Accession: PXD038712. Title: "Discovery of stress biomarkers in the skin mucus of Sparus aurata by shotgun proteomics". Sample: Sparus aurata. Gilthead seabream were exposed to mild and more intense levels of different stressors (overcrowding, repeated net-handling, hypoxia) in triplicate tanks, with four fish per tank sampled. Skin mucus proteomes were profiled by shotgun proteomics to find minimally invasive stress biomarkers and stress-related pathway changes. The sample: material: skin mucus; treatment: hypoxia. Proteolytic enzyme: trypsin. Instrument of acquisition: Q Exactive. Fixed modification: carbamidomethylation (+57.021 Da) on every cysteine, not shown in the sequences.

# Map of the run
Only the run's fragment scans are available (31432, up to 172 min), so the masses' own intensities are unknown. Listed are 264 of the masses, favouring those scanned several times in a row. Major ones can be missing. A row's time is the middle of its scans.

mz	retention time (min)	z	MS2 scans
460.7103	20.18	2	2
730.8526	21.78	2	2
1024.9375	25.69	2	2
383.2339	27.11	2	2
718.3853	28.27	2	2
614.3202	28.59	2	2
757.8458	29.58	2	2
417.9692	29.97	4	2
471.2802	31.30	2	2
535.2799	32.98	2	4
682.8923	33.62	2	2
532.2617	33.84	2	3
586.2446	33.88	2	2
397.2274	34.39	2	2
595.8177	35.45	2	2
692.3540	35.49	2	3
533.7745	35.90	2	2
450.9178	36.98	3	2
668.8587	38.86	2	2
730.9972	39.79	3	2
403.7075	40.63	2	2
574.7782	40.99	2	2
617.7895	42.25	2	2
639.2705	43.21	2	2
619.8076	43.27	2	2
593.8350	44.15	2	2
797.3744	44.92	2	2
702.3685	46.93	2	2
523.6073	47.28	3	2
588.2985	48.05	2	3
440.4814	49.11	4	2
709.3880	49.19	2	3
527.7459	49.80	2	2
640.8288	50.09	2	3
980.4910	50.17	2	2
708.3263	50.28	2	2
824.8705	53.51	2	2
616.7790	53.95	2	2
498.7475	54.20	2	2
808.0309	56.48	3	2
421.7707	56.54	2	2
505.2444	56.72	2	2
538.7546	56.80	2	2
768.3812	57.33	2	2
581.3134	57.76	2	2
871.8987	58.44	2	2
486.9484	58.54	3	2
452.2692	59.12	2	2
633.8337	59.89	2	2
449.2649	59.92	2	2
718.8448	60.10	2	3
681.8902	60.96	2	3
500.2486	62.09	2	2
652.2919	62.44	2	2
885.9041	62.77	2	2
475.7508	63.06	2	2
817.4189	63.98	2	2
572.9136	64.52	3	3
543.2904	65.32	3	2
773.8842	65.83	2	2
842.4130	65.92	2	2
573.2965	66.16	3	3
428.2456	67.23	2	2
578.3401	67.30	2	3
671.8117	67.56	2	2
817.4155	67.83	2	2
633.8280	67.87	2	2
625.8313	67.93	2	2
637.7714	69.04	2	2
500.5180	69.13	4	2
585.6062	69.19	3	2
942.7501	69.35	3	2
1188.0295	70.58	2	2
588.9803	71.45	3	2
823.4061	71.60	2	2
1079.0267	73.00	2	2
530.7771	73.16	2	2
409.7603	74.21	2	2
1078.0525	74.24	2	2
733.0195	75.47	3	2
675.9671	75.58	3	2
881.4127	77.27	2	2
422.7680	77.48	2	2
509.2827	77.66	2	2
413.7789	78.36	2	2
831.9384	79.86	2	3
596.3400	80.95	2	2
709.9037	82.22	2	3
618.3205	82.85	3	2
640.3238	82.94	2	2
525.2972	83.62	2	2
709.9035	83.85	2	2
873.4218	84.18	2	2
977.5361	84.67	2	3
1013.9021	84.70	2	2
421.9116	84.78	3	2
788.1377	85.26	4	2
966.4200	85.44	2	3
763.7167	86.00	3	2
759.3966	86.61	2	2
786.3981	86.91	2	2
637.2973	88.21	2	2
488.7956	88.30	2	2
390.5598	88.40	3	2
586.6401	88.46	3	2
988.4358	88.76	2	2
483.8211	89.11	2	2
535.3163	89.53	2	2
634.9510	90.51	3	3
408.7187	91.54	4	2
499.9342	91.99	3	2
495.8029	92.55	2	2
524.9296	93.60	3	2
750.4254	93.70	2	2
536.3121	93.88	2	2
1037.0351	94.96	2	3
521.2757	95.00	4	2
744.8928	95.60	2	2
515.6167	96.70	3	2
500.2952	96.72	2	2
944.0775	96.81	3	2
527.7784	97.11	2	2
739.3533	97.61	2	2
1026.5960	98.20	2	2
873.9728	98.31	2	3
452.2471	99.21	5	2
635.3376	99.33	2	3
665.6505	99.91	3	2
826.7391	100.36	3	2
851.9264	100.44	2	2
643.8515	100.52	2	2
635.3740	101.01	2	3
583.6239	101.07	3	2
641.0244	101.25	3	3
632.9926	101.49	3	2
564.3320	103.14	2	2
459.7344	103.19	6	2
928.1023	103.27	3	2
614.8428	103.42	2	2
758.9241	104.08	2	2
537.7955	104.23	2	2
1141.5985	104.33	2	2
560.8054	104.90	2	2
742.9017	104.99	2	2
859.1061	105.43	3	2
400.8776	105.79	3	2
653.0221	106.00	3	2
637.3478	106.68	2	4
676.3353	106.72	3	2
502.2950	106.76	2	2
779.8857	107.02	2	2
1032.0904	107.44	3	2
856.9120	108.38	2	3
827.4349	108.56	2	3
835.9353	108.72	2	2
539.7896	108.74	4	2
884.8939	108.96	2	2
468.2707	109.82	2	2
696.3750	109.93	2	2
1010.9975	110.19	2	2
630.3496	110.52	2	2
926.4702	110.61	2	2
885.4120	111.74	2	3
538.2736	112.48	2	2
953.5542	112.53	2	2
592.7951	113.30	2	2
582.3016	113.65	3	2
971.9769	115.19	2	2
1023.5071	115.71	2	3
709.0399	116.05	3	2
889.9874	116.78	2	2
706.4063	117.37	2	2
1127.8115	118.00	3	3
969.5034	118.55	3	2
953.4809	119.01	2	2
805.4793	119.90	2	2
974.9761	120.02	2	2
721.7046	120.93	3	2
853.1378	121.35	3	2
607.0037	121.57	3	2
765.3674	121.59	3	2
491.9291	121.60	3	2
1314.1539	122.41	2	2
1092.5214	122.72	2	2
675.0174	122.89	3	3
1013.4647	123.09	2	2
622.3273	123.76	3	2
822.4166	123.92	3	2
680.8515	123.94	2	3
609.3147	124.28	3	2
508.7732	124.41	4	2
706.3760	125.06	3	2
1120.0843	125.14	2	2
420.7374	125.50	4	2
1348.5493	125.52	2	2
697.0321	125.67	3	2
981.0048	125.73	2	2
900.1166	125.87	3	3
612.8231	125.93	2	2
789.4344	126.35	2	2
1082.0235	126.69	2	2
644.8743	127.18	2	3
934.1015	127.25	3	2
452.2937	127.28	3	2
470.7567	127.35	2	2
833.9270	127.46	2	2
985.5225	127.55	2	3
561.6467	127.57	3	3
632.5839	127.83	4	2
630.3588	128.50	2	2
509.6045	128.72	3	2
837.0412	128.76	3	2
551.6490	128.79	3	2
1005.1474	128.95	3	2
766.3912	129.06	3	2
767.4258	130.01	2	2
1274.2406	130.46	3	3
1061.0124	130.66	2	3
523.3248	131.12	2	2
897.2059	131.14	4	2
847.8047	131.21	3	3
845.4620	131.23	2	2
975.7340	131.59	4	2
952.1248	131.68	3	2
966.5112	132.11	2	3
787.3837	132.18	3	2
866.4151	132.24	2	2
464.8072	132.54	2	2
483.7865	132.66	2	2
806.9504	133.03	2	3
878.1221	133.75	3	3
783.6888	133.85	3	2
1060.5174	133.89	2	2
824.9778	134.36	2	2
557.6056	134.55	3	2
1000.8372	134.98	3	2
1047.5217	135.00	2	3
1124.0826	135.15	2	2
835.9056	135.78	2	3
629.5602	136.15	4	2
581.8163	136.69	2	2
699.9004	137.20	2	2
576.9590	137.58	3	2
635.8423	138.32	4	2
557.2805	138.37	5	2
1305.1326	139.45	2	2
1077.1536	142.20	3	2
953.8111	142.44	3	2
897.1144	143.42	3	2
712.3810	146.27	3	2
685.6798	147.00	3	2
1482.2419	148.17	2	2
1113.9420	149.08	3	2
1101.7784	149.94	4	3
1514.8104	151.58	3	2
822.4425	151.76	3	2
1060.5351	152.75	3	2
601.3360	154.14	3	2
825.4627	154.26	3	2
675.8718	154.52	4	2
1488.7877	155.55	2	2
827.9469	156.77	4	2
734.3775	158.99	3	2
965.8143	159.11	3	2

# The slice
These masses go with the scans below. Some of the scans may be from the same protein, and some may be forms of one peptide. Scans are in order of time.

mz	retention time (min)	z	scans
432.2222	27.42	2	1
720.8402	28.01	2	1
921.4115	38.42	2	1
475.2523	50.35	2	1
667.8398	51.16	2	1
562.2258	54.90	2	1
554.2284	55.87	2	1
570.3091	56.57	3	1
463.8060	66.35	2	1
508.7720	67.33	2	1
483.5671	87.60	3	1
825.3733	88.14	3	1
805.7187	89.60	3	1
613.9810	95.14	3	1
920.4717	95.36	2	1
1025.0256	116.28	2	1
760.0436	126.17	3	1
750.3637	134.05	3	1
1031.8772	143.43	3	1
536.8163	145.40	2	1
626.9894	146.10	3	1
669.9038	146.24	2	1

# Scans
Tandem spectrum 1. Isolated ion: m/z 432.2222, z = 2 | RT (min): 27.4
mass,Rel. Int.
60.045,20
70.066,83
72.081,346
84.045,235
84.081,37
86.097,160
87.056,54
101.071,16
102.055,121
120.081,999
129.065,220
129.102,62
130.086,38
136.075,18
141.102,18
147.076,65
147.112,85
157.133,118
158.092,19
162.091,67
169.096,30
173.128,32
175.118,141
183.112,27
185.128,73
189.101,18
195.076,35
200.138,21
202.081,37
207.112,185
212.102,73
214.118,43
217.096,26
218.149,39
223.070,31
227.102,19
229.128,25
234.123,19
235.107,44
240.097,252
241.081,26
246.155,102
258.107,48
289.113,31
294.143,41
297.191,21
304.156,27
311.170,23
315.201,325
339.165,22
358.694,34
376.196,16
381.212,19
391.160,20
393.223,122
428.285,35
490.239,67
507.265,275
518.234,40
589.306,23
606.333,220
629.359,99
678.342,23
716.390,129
Ions assigned: immonium F 120.081; immonium V 72.081; y4 507.265; b2-18 240.097; immonium E-18 84.045; y5 606.333; y1 175.118; y3 393.223; a1 102.055; y2 246.155; y4-17 490.239; immonium N 87.056; b2 258.107; internal-VN 214.118; b2-17 241.081; y2-17 229.128; y5-17 589.306; b3-18 339.165; y1-17 158.092; immonium Q 101.071; y3-17 376.196
Proposed sequence: EQVNFAR
Estimated confidence: secure

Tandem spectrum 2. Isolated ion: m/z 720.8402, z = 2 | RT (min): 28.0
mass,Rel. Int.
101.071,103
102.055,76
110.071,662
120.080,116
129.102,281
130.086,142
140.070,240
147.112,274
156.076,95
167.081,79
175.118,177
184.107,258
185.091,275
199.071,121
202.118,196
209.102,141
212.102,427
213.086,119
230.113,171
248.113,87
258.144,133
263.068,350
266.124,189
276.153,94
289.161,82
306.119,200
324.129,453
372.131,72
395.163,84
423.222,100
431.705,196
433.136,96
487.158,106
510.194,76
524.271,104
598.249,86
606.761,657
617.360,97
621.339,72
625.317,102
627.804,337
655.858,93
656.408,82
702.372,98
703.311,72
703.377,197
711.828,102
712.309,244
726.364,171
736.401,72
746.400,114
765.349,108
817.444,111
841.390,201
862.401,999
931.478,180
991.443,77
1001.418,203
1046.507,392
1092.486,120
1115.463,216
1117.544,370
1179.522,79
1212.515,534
Ions assigned: immonium H 110.071; b3 324.129; y9 1046.507; y10 1117.544; y11^2 627.804; b3-18 306.119; y8 931.478; y1 175.118; y6 746.400; y7 817.444; prec-18^2 711.828; y5 617.360; b4 395.163; b5 510.194; immonium E 102.055
Proposed sequence: ADHADNAEVELTR
Estimated confidence: secure
Looks chimeric with: QTPNCDTTTFEK, 2+, precursor 721.32. Ions: y1 147.112; b2 230.113; y2 276.153; y3 423.222; y4 524.271; y5 625.317; y6 726.364; y7 841.390; y8 1001.418; y9 1115.463; y10 1212.515

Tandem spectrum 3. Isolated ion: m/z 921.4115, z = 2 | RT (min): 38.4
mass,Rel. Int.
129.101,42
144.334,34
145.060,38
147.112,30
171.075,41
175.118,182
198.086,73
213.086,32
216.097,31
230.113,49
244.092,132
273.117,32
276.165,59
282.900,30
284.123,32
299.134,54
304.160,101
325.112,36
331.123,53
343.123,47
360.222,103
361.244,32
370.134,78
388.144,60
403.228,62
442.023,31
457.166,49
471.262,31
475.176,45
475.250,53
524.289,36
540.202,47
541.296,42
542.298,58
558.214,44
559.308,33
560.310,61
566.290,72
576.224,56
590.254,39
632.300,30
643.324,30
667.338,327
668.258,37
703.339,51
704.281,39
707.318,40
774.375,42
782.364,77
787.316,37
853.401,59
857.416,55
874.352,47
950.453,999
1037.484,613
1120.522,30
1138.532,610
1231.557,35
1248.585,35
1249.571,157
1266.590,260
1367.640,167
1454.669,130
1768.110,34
Ions assigned: y8 950.453; y9 1037.484; y10 1138.532; y5 667.338; y11 1266.590; y1 175.118; y12 1367.640; y11-17 1249.571; internal-AGD 244.092; y13 1454.669; y2 304.160; b5-18 370.134; y6 782.364; b3-18 198.086; y4 566.290; y3 403.228; b5 388.144; y7 853.401; b7 576.224; internal-SAGD 331.123; internal-TQ 230.113; b6-18 457.166; b10-18 874.352; b6 475.176; b7-18 558.214; b8 704.281; b2 145.060; b9-18 787.316; y11-18 1248.585; internal-PAD 284.123; b4 273.117; b3 216.097; y10-18 1120.522
Proposed sequence: GSAGDSTQTSPADTYVER
Estimated confidence: secure

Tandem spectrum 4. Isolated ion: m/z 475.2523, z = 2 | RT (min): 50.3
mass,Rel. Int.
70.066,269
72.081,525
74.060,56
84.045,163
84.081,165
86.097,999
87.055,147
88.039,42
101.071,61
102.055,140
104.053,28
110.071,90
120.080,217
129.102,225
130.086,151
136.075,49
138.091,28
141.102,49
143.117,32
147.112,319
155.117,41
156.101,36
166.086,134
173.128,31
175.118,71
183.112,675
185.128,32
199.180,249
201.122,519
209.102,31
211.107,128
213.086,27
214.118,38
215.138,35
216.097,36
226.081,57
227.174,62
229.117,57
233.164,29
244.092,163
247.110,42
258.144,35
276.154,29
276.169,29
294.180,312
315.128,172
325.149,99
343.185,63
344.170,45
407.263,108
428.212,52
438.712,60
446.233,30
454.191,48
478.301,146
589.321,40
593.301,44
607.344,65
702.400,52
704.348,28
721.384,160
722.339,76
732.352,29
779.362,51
Ions assigned: immonium L/I 86.097; immonium V 72.081; a2 201.122; y1 147.112; y2 294.180; y1-18 129.102; immonium F 120.080; internal-NEA 315.128; immonium K-17 84.081; immonium E-18 84.045; internal-NE 244.092; y6 721.384; y1-17 130.086; immonium N 87.055; y4 478.301; a1 102.055; b2-18 211.107; y3 407.263; b3-18 325.149; y5 607.344; b2 229.117; internal-NE-18 226.081; internal-NEAL 428.212; b4-18 454.191; internal-VN 214.118; internal-NE-28 216.097; internal-AL 185.128; y2-18 276.169
Proposed sequence: EVNEALFK
Estimated confidence: secure

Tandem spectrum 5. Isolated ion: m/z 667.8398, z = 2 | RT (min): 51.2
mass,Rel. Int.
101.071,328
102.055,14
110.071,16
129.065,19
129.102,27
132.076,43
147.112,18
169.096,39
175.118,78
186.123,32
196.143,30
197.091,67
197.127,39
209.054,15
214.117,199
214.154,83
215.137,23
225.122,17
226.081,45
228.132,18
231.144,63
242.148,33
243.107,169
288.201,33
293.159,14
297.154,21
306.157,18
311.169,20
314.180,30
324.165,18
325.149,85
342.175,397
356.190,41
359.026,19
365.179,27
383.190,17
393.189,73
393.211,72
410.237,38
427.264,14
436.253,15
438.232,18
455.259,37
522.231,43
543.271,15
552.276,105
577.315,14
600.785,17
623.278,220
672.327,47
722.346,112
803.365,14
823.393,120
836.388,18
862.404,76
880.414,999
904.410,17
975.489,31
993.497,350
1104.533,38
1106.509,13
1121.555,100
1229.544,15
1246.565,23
Ions assigned: y8 880.414; b3 342.175; y9 993.497; immonium Q 101.071; y5 623.278; b2 214.117; internal-NQ 243.107; y7 823.393; y6 722.346; y10-18^2 552.276; y10 1121.555; b3-17 325.149; internal-QI-28 214.154; y1 175.118; y8-18 862.404; y3 393.189; b2-17 197.091; y4 522.231; internal-NQI 356.190; y10-17 1104.533; b4 455.259; internal-QI 242.148; a2 186.123; y9-18 975.489; a3 314.180; b3-18 324.165; y2 306.157; b4-17 438.232; a4 427.264; immonium E 102.055
Proposed sequence: VNQIGTVTESMR
Estimated confidence: secure

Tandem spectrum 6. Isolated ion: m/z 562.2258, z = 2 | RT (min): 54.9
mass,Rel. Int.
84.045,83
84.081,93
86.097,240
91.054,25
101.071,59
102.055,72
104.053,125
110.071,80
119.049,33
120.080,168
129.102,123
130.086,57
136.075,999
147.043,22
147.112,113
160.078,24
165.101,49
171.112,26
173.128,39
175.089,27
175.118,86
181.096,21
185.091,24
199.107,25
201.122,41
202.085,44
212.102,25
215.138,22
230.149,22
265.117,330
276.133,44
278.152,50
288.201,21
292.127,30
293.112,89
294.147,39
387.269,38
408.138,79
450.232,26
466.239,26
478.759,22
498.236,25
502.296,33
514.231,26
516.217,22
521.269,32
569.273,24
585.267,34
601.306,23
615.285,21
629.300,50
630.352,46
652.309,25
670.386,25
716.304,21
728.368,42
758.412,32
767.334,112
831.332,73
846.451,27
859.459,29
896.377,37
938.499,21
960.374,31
Ions assigned: immonium Y 136.075; a2 265.117; immonium M 104.053; y1-18 129.102; y1 147.112; y7-64 767.334; immonium K-17 84.081; b2 293.112; immonium E-18 84.045; b3 408.138; y7 831.332; immonium E 102.055; y1-17 130.086; y2 278.152; y8-64 896.377; y8 960.374; internal-AGY 292.127; y4 498.236; y6-64 652.309; y5 569.273; y6 716.304
Proposed sequence: YEDM[+15.9949]AGYMK
Estimated confidence: favoured
Could also be: YEDMAGYM[+15.9949]K, outside chance
The peaks do not settle the modification site.

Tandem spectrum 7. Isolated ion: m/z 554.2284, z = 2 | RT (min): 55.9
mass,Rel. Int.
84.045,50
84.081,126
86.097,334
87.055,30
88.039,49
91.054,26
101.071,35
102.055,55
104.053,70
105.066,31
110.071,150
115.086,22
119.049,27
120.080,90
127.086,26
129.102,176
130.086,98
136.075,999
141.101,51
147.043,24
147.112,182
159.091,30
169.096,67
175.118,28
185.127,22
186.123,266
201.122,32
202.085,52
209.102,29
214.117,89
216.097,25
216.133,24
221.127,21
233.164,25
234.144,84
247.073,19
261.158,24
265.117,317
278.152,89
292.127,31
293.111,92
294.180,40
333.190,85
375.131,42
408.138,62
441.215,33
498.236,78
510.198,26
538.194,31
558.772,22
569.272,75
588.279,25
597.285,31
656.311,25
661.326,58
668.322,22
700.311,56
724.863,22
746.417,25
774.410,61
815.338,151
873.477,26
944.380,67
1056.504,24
Ions assigned: immonium Y 136.075; a2 265.117; y1 147.112; y1-18 129.102; y7 815.338; immonium K-17 84.081; y1-17 130.086; b2 293.111; y2 278.152; y4 498.236; y5 569.272; immonium M 104.053; y8 944.380; b3 408.138; y6 700.311; immonium E 102.055; immonium E-18 84.045; immonium D 88.039; internal-DMAG 375.131; y3 441.215; internal-AGY 292.127; internal-DM 247.073
Proposed sequence: YEDMAGYMK
Estimated confidence: secure

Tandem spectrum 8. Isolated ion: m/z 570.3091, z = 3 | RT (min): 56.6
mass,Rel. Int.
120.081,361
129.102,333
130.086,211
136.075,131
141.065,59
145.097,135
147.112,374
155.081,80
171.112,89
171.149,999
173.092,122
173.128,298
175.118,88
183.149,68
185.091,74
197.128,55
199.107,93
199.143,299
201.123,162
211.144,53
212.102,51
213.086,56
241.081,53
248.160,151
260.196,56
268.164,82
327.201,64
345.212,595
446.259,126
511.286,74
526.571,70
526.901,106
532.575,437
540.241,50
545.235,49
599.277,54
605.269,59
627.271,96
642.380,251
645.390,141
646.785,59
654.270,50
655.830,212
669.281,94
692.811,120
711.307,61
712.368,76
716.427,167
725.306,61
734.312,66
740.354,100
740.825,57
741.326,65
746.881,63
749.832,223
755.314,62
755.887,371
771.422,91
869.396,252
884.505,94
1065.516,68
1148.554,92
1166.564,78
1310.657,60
Ions assigned: a2 171.149; y3 345.212; y1 147.112; y14^2 755.887; y1-18 129.102; b2 199.143; internal-SI-28 173.128; y6 642.380; y12^2 655.830; y1-17 130.086; internal-SI 201.123; y2 248.160; y4 446.259; y8 884.505; internal-TP 199.107; y7 771.422; internal-TP-28 171.112; b3-18 268.164; y13^2 712.368; y9^2 511.286; y3-18 327.201; y14-18^2 746.881; y12 1310.657; internal-PV 197.128
Proposed sequence: VVSISSDHLEPVTPTK
Estimated confidence: secure

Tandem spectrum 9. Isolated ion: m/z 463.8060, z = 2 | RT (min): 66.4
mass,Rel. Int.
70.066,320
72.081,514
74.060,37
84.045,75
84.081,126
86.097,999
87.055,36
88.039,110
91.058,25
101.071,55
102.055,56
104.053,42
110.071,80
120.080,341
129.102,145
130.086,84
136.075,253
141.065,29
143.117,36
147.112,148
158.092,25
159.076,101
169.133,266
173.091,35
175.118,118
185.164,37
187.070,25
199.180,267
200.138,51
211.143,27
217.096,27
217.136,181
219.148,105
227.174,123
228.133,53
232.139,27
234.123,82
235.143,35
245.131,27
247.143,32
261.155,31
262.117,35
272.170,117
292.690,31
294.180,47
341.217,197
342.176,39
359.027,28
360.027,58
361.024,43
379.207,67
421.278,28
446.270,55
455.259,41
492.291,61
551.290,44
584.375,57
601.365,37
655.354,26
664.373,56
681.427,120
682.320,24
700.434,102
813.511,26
Ions assigned: immonium L/I 86.097; immonium V 72.081; a2 199.180; internal-LVQ 341.217; y1 147.112; y1-18 129.102; immonium K-17 84.081; b2 227.174; b6 681.427; y6 700.434; y1-17 130.086; immonium Q-17 84.045; immonium Q 101.071; internal-LVQN 455.259; internal-VQN 342.176; y5 601.365; immonium N 87.055; y7 813.511
Proposed sequence: LLVQNIVK
Estimated confidence: probable

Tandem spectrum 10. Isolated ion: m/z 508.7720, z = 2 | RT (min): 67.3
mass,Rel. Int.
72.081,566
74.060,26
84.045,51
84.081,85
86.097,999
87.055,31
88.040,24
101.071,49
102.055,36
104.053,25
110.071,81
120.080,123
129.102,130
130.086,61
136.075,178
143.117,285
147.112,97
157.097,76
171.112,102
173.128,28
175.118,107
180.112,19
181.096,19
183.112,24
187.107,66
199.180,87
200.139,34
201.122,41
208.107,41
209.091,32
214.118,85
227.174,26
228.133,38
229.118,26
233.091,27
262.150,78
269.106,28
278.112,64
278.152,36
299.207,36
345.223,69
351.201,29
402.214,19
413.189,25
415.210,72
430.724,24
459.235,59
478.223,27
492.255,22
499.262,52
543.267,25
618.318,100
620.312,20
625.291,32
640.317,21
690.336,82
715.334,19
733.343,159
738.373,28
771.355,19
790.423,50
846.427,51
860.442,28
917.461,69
Ions assigned: immonium L/I 86.097; immonium V 72.081; internal-GL-28 143.117; a2 129.102; immonium F 120.080; internal-GL 171.112; y1 147.112; b3 214.118; immonium K-17 84.081; y5 690.336; immonium H 110.071; b2 157.097; y3 415.210; y8 917.461; y1-17 130.086; y8^2 459.235; immonium Q-17 84.045; immonium Q 101.071; internal-GGL 228.133; y2 278.152; y7 860.442; internal-HM 269.106; internal-FQH 413.189; y4 543.267; immonium M 104.053; y7^2 430.724; y6^2 402.214
Proposed sequence: VGGLFQHMK
Estimated confidence: secure

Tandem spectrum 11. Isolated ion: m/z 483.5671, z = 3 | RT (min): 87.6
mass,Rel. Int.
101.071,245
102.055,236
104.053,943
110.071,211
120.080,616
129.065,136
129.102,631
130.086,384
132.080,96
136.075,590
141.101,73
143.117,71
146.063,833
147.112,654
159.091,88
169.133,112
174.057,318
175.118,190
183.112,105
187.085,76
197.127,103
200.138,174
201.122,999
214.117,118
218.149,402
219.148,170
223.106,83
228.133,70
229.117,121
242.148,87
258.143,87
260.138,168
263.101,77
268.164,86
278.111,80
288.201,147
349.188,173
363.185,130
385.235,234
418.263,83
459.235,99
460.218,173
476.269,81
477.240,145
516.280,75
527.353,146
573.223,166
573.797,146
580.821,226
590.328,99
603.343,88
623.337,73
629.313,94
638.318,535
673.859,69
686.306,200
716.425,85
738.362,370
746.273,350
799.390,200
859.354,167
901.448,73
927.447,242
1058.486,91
Ions assigned: y2-17 201.122; immonium M 104.053; a1 146.063; y1 147.112; y1-18 129.102; y11^2 638.318; y2 218.149; y1-17 130.086; b6 746.273; b1 174.057; immonium Q 101.071; immonium E 102.055; y2-18 200.138; y3 349.188; y4-17 460.218; b7 859.354; y10^2 573.797; internal-DL 229.117; y5 590.328; y4-18 459.235; y11-18^2 629.313; internal-IQ 242.148; y9^2 516.280
Proposed sequence: [+42.0106]-MEDRGDLIQMAK
Estimated confidence: secure

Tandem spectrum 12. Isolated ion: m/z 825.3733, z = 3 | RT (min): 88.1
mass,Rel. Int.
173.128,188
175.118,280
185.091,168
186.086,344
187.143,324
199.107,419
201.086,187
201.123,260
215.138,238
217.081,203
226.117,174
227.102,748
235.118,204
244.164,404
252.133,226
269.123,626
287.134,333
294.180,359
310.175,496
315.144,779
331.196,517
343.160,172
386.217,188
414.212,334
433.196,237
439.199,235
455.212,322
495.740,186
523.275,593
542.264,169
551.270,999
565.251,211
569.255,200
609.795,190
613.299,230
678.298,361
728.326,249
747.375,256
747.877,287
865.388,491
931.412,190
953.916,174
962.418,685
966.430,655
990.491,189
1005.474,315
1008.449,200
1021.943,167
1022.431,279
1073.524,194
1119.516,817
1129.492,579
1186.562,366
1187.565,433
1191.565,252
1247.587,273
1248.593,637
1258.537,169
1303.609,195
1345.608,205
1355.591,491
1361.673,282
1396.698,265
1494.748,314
Ions assigned: b5 551.270; b10 1119.516; b3 315.144; internal-PE 227.102; y16^2 962.418; y8 966.430; a5 523.275; y9 1129.492; y2 310.175; y11 1355.591; y7 865.388; internal-PE-28 199.107; y11^2 678.298; b4 414.212; internal-PEID 455.212; b9 1005.474; y17-17^2 1022.431; y6 728.326; y7^2 433.196; y5 613.299; y9^2 565.251; b12 1345.608; internal-HP 235.118; internal-PEIDN 569.255; b18-18^2 1008.449; b16^2 931.412; a4 386.217; y16-17^2 953.916; internal-IDN 343.160; y10 1258.537; y4 542.264; y17-18^2 1021.943
Proposed sequence: GAWVHPEIDNPEYTHDATMYK
Estimated confidence: secure

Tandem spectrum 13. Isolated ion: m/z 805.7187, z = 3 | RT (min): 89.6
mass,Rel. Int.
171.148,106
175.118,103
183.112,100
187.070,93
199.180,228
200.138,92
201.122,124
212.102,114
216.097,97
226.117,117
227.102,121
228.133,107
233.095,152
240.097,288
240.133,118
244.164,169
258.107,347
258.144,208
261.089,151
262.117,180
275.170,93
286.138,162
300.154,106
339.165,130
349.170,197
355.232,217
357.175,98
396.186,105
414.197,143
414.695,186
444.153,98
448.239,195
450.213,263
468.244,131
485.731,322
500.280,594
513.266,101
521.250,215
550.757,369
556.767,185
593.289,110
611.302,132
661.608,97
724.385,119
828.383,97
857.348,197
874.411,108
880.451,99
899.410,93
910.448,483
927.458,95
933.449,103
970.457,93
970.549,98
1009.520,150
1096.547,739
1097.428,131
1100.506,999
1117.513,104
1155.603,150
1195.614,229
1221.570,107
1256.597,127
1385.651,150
Ions assigned: y9 1100.506; y9^2 550.757; y3-17 355.232; y2 244.164; internal-EGV 286.138; a2 233.095; b2 261.089; y11 1256.597; y7 874.411; internal-LEG 300.154; b4-18 444.153; y17^2 927.458
Proposed sequence: MENSVLGNALEGVPEEDEEKPK with an M+1 precursor
Estimated confidence: probable

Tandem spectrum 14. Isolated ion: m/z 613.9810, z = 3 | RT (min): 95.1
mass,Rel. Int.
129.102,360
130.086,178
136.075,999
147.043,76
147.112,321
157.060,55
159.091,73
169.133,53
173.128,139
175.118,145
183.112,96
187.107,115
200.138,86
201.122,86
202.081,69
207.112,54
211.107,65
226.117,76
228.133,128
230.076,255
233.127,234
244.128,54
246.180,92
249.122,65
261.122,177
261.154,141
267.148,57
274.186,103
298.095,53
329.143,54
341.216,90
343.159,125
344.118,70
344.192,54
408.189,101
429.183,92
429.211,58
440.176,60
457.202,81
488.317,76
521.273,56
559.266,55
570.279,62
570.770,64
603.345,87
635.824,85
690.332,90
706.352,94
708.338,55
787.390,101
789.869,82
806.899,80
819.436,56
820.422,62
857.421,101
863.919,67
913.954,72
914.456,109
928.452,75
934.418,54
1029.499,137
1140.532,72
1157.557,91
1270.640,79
Ions assigned: y1-18 129.102; y1 147.112; y1-17 130.086; y3^2 173.128; y9 1029.499; b2 228.133; b3 343.159; y7 857.421; y2 246.180; y10 1157.557; internal-NLL 341.216; a2 200.138; y11^2 635.824; b4 457.202; y14^2 806.899; y11 1270.640; y8 928.452; y10-17 1140.532; internal-NDN 344.118; y15^2 863.919; b2-17 211.107; y10-17^2 570.770; b4-17 440.176; y7^2 429.211
Proposed sequence: INDNLLQTAHEMDVVK
Estimated confidence: secure
Looks chimeric with: YPYVCHAELNAIM[+15.9949]NK, 3+, precursor 613.62. Ions: b2 261.122; y2 261.154; y3 408.189; y4 521.273; y6 706.352; y7 819.436

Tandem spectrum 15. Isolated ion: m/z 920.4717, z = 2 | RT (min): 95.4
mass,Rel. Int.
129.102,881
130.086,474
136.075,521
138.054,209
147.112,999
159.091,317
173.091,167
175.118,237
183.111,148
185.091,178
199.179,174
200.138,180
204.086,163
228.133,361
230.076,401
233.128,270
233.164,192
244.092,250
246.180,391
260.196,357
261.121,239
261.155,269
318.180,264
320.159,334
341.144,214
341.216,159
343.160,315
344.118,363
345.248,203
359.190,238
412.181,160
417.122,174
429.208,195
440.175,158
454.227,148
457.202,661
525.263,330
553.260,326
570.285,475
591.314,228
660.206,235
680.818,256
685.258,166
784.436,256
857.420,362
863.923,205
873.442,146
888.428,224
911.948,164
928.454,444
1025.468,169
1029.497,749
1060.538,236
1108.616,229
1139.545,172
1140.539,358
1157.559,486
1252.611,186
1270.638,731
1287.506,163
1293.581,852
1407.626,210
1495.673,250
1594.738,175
Same neutral mass as scan 14, at another charge and at about the same time. Recurring here: that scan's y1, y2, y7, y8, y9, y10, y11 and y15^2.
Ions assigned: y1 147.112; y1-18 129.102; y9 1029.497; y11 1270.638; b4 457.202; y10 1157.559; b5 570.285; y1-17 130.086; y8 928.454; internal-ND 230.076; y2 246.180; internal-NDN 344.118; y7 857.420; b2 228.133; y10-17 1140.539; b5-17 553.260; b3 343.160; b13 1495.673; y5 591.314; y15^2 863.923; y3 345.248; a4 429.208; a2 200.138; b14 1594.738; y10-18 1139.545; internal-TA 173.091; prec-17^2 911.948; internal-NLL 341.216; b4-17 440.175
Proposed sequence: INDNLLQTAHEMDVVK
Estimated confidence: secure

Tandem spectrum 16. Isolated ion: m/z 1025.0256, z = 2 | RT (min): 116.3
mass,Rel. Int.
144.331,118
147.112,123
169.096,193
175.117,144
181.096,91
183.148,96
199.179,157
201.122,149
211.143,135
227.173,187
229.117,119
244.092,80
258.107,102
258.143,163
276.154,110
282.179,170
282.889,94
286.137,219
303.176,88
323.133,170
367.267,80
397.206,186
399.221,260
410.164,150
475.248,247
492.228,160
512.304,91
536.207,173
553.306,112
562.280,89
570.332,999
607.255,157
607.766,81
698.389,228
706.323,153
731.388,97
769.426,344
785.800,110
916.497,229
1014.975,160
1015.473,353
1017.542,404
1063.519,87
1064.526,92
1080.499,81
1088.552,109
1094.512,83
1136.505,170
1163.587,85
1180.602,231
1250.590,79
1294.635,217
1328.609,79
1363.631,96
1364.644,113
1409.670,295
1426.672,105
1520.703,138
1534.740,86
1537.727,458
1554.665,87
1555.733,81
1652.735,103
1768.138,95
Ions assigned: y5 570.332; y13 1537.727; y9 1017.542; b9-17 1015.473; y7 769.426; y12 1409.670; b4 399.221; y10 1180.602; y8 916.497; y6 698.389; internal-LDG 286.137; y11 1294.635; b2 227.173; a2 199.179; internal-LD-28 201.122; y1 175.117; y13-17 1520.703; internal-LD 229.117; y5-17 553.306; b5 512.304; y2 303.176; internal-QD 244.092
Proposed sequence: LLDGIQDNYTFAQPGIQR
Estimated confidence: secure
Looks chimeric with: IPAIDMQDVTAEVTSPSGSK, 2+, precursor 1023.51. Ions: y1 147.112; b2 211.143; b3 282.179; y5 475.248; y6 562.280; y11 1063.519

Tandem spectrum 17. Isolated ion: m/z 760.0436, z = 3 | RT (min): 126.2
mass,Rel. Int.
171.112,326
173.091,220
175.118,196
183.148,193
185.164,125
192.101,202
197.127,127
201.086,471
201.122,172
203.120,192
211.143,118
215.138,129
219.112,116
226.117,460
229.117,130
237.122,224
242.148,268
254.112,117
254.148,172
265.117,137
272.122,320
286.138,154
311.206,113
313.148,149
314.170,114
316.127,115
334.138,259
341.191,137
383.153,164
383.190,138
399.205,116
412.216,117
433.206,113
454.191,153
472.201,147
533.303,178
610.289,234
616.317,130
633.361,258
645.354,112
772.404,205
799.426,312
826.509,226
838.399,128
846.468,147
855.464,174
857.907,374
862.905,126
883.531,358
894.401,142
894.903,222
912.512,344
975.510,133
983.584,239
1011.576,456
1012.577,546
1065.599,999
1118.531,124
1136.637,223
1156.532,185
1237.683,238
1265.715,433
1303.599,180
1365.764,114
Ions assigned: y15^2 857.907; b3-18 334.138; a2 237.122; y10 1156.532; y11 1303.599; b2 265.117; b9 975.510; y7^2 433.206
Proposed sequence: YTSVIPTNVFGPHDNFNIDK
Estimated confidence: probable

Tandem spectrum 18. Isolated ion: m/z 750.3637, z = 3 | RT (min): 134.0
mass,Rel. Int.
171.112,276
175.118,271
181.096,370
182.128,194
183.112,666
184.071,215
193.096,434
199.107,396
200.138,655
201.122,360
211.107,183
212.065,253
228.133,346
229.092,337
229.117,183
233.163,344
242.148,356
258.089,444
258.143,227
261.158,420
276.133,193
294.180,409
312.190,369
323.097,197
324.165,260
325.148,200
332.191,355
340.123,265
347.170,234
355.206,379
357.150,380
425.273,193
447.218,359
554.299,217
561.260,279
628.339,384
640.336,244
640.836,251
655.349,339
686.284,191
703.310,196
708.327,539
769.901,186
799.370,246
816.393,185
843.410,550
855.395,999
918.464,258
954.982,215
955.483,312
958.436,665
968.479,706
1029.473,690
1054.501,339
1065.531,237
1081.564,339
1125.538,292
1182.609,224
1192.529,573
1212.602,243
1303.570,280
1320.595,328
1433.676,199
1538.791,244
Ions assigned: y10 1029.473; y9 958.436; y2-18 200.138; y11 1192.529; y8 843.410; b3 357.150; y3 355.206; y2-17 201.122; y6 655.349; b2 229.092; y12 1320.595; y12-17 1303.570; b3-17 340.123; b2-17 212.065; b7-17 799.370; internal-FQA 347.170; y5 554.299; y13 1433.676; b6 703.310; b6-17 686.284; b7 816.393
Proposed sequence: NNQFQALIQYADGMTAQHAK
Estimated confidence: secure

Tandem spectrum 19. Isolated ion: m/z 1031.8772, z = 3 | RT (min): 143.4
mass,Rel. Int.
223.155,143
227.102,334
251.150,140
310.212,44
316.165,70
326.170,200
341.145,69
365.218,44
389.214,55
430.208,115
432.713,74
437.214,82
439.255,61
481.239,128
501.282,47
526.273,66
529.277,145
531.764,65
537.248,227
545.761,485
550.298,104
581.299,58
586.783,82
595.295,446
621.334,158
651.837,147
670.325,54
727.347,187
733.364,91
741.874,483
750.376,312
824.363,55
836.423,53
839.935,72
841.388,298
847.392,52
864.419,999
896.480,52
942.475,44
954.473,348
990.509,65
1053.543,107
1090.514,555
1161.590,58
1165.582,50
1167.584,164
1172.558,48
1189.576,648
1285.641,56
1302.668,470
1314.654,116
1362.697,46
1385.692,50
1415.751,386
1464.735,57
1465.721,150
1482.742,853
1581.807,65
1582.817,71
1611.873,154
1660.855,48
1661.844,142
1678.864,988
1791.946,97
Ions assigned: b8 864.419; y17 1678.864; y15 1482.742; b11 1189.576; b10 1090.514; b10^2 545.761; y15^2 741.874; b12 1302.668; b11^2 595.295; b13 1415.751; y10 954.473; internal-PE 227.102; b7 750.376; y9 841.388; b10-17^2 537.248; internal-PEV 326.170; y8 727.347; y12 1167.584; b6 621.334; b15 1611.873; y15-17 1465.721; b12^2 651.837; internal-PAFNV 529.277; a2 223.155; y17-17 1661.844; b2 251.150; b9^2 481.239; y13 1314.654; internal-PAFN 430.208; y11 1053.543; b5 550.298; y18 1791.946; y15-17^2 733.364; b11-17^2 586.783; b4 437.214; b8^2 432.713; y17^2 839.935; y16+i 1582.817; internal-PAF 316.165; internal-ENP 341.145; y5 526.273; y16 1581.807; internal-PEVI 439.255; a11 1161.590; y15-18 1464.735; b12-17 1285.641; y4 389.214; y9-17 824.363; y7 670.325; a8 836.423; b8-17 847.392; y18^2 896.480; y14 1385.692; b11-17 1172.558; y17-18 1660.855; internal-LPV 310.212; internal-PVPA 365.218
Proposed sequence: HIADLAENPEVILPVPAFNVINGGSHAGNK
Estimated confidence: secure

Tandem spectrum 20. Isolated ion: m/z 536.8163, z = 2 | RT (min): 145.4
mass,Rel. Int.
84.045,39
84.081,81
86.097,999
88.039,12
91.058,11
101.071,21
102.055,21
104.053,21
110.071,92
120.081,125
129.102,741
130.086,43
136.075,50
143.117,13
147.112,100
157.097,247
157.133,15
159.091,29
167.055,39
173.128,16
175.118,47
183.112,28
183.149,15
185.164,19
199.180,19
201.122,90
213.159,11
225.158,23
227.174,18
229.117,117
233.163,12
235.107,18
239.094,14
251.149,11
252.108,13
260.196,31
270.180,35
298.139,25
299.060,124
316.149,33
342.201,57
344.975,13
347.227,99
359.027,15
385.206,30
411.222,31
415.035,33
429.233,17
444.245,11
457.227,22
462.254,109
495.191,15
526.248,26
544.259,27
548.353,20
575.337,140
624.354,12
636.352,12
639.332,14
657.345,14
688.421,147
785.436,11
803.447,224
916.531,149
Ions assigned: immonium L/I 86.097; a2 129.102; b2 157.097; y7 803.447; y8 916.531; y6 688.421; y5 575.337; internal-LD 229.117; y4 462.254; y1 147.112; y3 347.227; internal-SL 201.122; immonium K-17 84.081; internal-LDI 342.201; y1-17 130.086; b3 270.180; internal-LDS 316.149; y2 260.196; b4 385.206; internal-SL-18 183.112; internal-LDS-18 298.139; internal-DILD 457.227; internal-IL-28 199.180; internal-VL-28 185.164; internal-IL 227.174; internal-ILDS 429.233; internal-SL-28 173.128; immonium D 88.039; y7-18 785.436; y4-18 444.245; internal-VL 213.159
Proposed sequence: GVLDILDSLK
Estimated confidence: secure

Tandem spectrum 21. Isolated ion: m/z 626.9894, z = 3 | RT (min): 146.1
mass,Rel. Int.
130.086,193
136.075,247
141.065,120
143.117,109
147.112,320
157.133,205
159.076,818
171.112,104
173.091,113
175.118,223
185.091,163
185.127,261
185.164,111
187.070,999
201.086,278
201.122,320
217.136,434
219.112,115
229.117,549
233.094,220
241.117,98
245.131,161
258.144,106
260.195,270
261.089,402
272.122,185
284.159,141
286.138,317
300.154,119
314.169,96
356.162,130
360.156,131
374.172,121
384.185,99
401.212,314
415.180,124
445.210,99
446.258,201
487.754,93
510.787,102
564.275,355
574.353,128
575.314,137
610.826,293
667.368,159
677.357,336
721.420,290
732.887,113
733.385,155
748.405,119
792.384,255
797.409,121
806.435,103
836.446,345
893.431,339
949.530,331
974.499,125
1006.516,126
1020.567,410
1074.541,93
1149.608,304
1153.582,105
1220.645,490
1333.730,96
Ions assigned: b2 187.070; a2 159.076; internal-VE 229.117; y11 1220.645; internal-MI-28 217.136; y9 1020.567; internal-EM 261.089; y7 836.446; y8 949.530; y1 147.112; internal-VE-28 201.122; b3 286.138; y10 1149.608; y11^2 610.826; y6 721.420; internal-AE 201.086; y2 260.195; internal-IA 185.127; internal-EM-28 233.094; internal-IA-28 157.133; y4 446.258; y1-17 130.086; internal-AEA 272.122; internal-MI 245.131; y12^2 667.368; y13^2+i 733.385; internal-VEM 360.156; internal-EMI-18 356.162; y5 574.353; b4 415.180; y14^2 797.409; internal-EMI 374.172; internal-AVE 300.154; internal-AE-28 173.091; y13^2 732.887; internal-AV-28 143.117; a3 258.144; internal-AV 171.112; y9^2 510.787; internal-EMIA 445.210; y12 1333.730; internal-IAE 314.169
Proposed sequence: DAVEMIAEALDFKGEIK
Estimated confidence: secure

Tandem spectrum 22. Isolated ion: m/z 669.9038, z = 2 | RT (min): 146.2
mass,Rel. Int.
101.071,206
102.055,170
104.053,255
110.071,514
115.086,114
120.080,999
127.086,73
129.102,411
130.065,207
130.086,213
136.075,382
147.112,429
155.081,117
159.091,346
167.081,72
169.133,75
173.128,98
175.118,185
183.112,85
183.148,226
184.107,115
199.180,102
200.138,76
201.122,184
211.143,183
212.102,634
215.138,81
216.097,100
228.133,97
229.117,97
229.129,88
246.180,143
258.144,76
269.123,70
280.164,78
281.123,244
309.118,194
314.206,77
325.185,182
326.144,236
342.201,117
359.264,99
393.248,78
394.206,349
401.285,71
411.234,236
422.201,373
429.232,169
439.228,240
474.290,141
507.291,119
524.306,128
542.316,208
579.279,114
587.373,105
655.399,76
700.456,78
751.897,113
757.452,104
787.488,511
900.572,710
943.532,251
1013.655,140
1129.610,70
Ions assigned: y8 900.572; b3 212.102; y7 787.488; y1 147.112; y1-18 129.102; b5-17 422.201; b5 439.228; a5 411.234; b4 326.144; y1-17 130.086; b4-17 309.118; internal-PNI 325.185; internal-SLLD 429.232; y2 246.180; y4 474.290; y9 1013.655; internal-LLD 342.201; a3 184.107; y5 587.373; y3 359.264; y6 700.456; internal-IIS 314.206; internal-GPN 269.123
Proposed sequence: GGPNIISLLDIVK
Estimated confidence: favoured
Could also be: GGPNIISLIDIVK, outside chance
The sequence fits with Ile and with Leu.
Looks chimeric with: NPWWQLDLLR, 2+, precursor 670.86. Ions: y1 175.118; y3 401.285; y6 757.452; y7 943.532; y8 1129.610

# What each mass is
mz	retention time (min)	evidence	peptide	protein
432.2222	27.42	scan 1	EQVNFAR	Echotoxin-2-like (A0A671XIL3)
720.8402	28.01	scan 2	ADHADNAEVELTR	PRKAR2A
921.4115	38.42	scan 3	GSAGDSTQTSPADTYVER	Mucin-5AC-like (A0A671YMJ9)
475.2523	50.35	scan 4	EVNEALFK	Echotoxin-2-like (A0A671XIL3)
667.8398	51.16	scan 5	VNQIGTVTESMR	eno1b
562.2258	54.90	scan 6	YEDM[+15.9949]AGYMK (site uncertain)	ywhaq
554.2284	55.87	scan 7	YEDMAGYMK	ywhaq
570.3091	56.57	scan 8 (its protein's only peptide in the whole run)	VVSISSDHLEPVTPTK	SUPT5H (rests on one peptide)
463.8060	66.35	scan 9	LLVQNIVK	DH domain-containing protein (A0A671WHW8)
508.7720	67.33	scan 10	VGGLFQHMK	GFUS
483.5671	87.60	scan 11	[+42.0106]-MEDRGDLIQMAK	ywhaq
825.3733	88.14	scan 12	GAWVHPEIDNPEYTHDATMYK	Calreticulin (A0A671Y4D4)
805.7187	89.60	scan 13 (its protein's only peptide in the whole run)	MENSVLGNALEGVPEEDEEKPK with an M+1 precursor	NASP (rests on one peptide)
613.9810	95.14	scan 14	INDNLLQTAHEMDVVK	GFUS
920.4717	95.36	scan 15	INDNLLQTAHEMDVVK	GFUS
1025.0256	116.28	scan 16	LLDGIQDNYTFAQPGIQR	TBC1D22A
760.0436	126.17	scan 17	YTSVIPTNVFGPHDNFNIDK	a variant or close relative of GFUS
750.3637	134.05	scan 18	NNQFQALIQYADGMTAQHAK	PTBP1
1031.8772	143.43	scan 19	HIADLAENPEVILPVPAFNVINGGSHAGNK	eno1b
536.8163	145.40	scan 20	GVLDILDSLK	Mucin-5AC-like (A0A671YMJ9)
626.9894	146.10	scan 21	DAVEMIAEALDFKGEIK	GFUS
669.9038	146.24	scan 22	GGPNIISLLDIVK (I or L uncertain)	non-specific serine/threonine protein kinase (A0A671TXX3)

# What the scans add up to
- Scans 1 and 4: 2 peptides of Echotoxin-2-like (LOC115571285, A0A671XIL3). These scans cover residues 117-124 and 131-137 of its 184 residues.
- Scans 3 and 20: 2 peptides of Mucin-5AC-like (LOC115574765, A0A671YMJ9). These scans cover residues 915-924 and 942-959 of its 1507 residues.
- Scans 5 and 19: 2 peptides of phosphopyruvate hydratase (eno1b, A0A671XLL4). These scans cover residues 140-169 and 351-362 of its 441 residues.
- Scans 6, 7 and 11: 2 peptides of 14-3-3 domain-containing protein (ywhaq, A0A671YNB7). These scans cover residues 1-12 and 20-28 of its 267 residues.
- Scans 10, 14, 15, 17 and 21: 4 peptides of GDP-L-fucose synthase (GFUS, A0A671UWY8) or of its close relatives.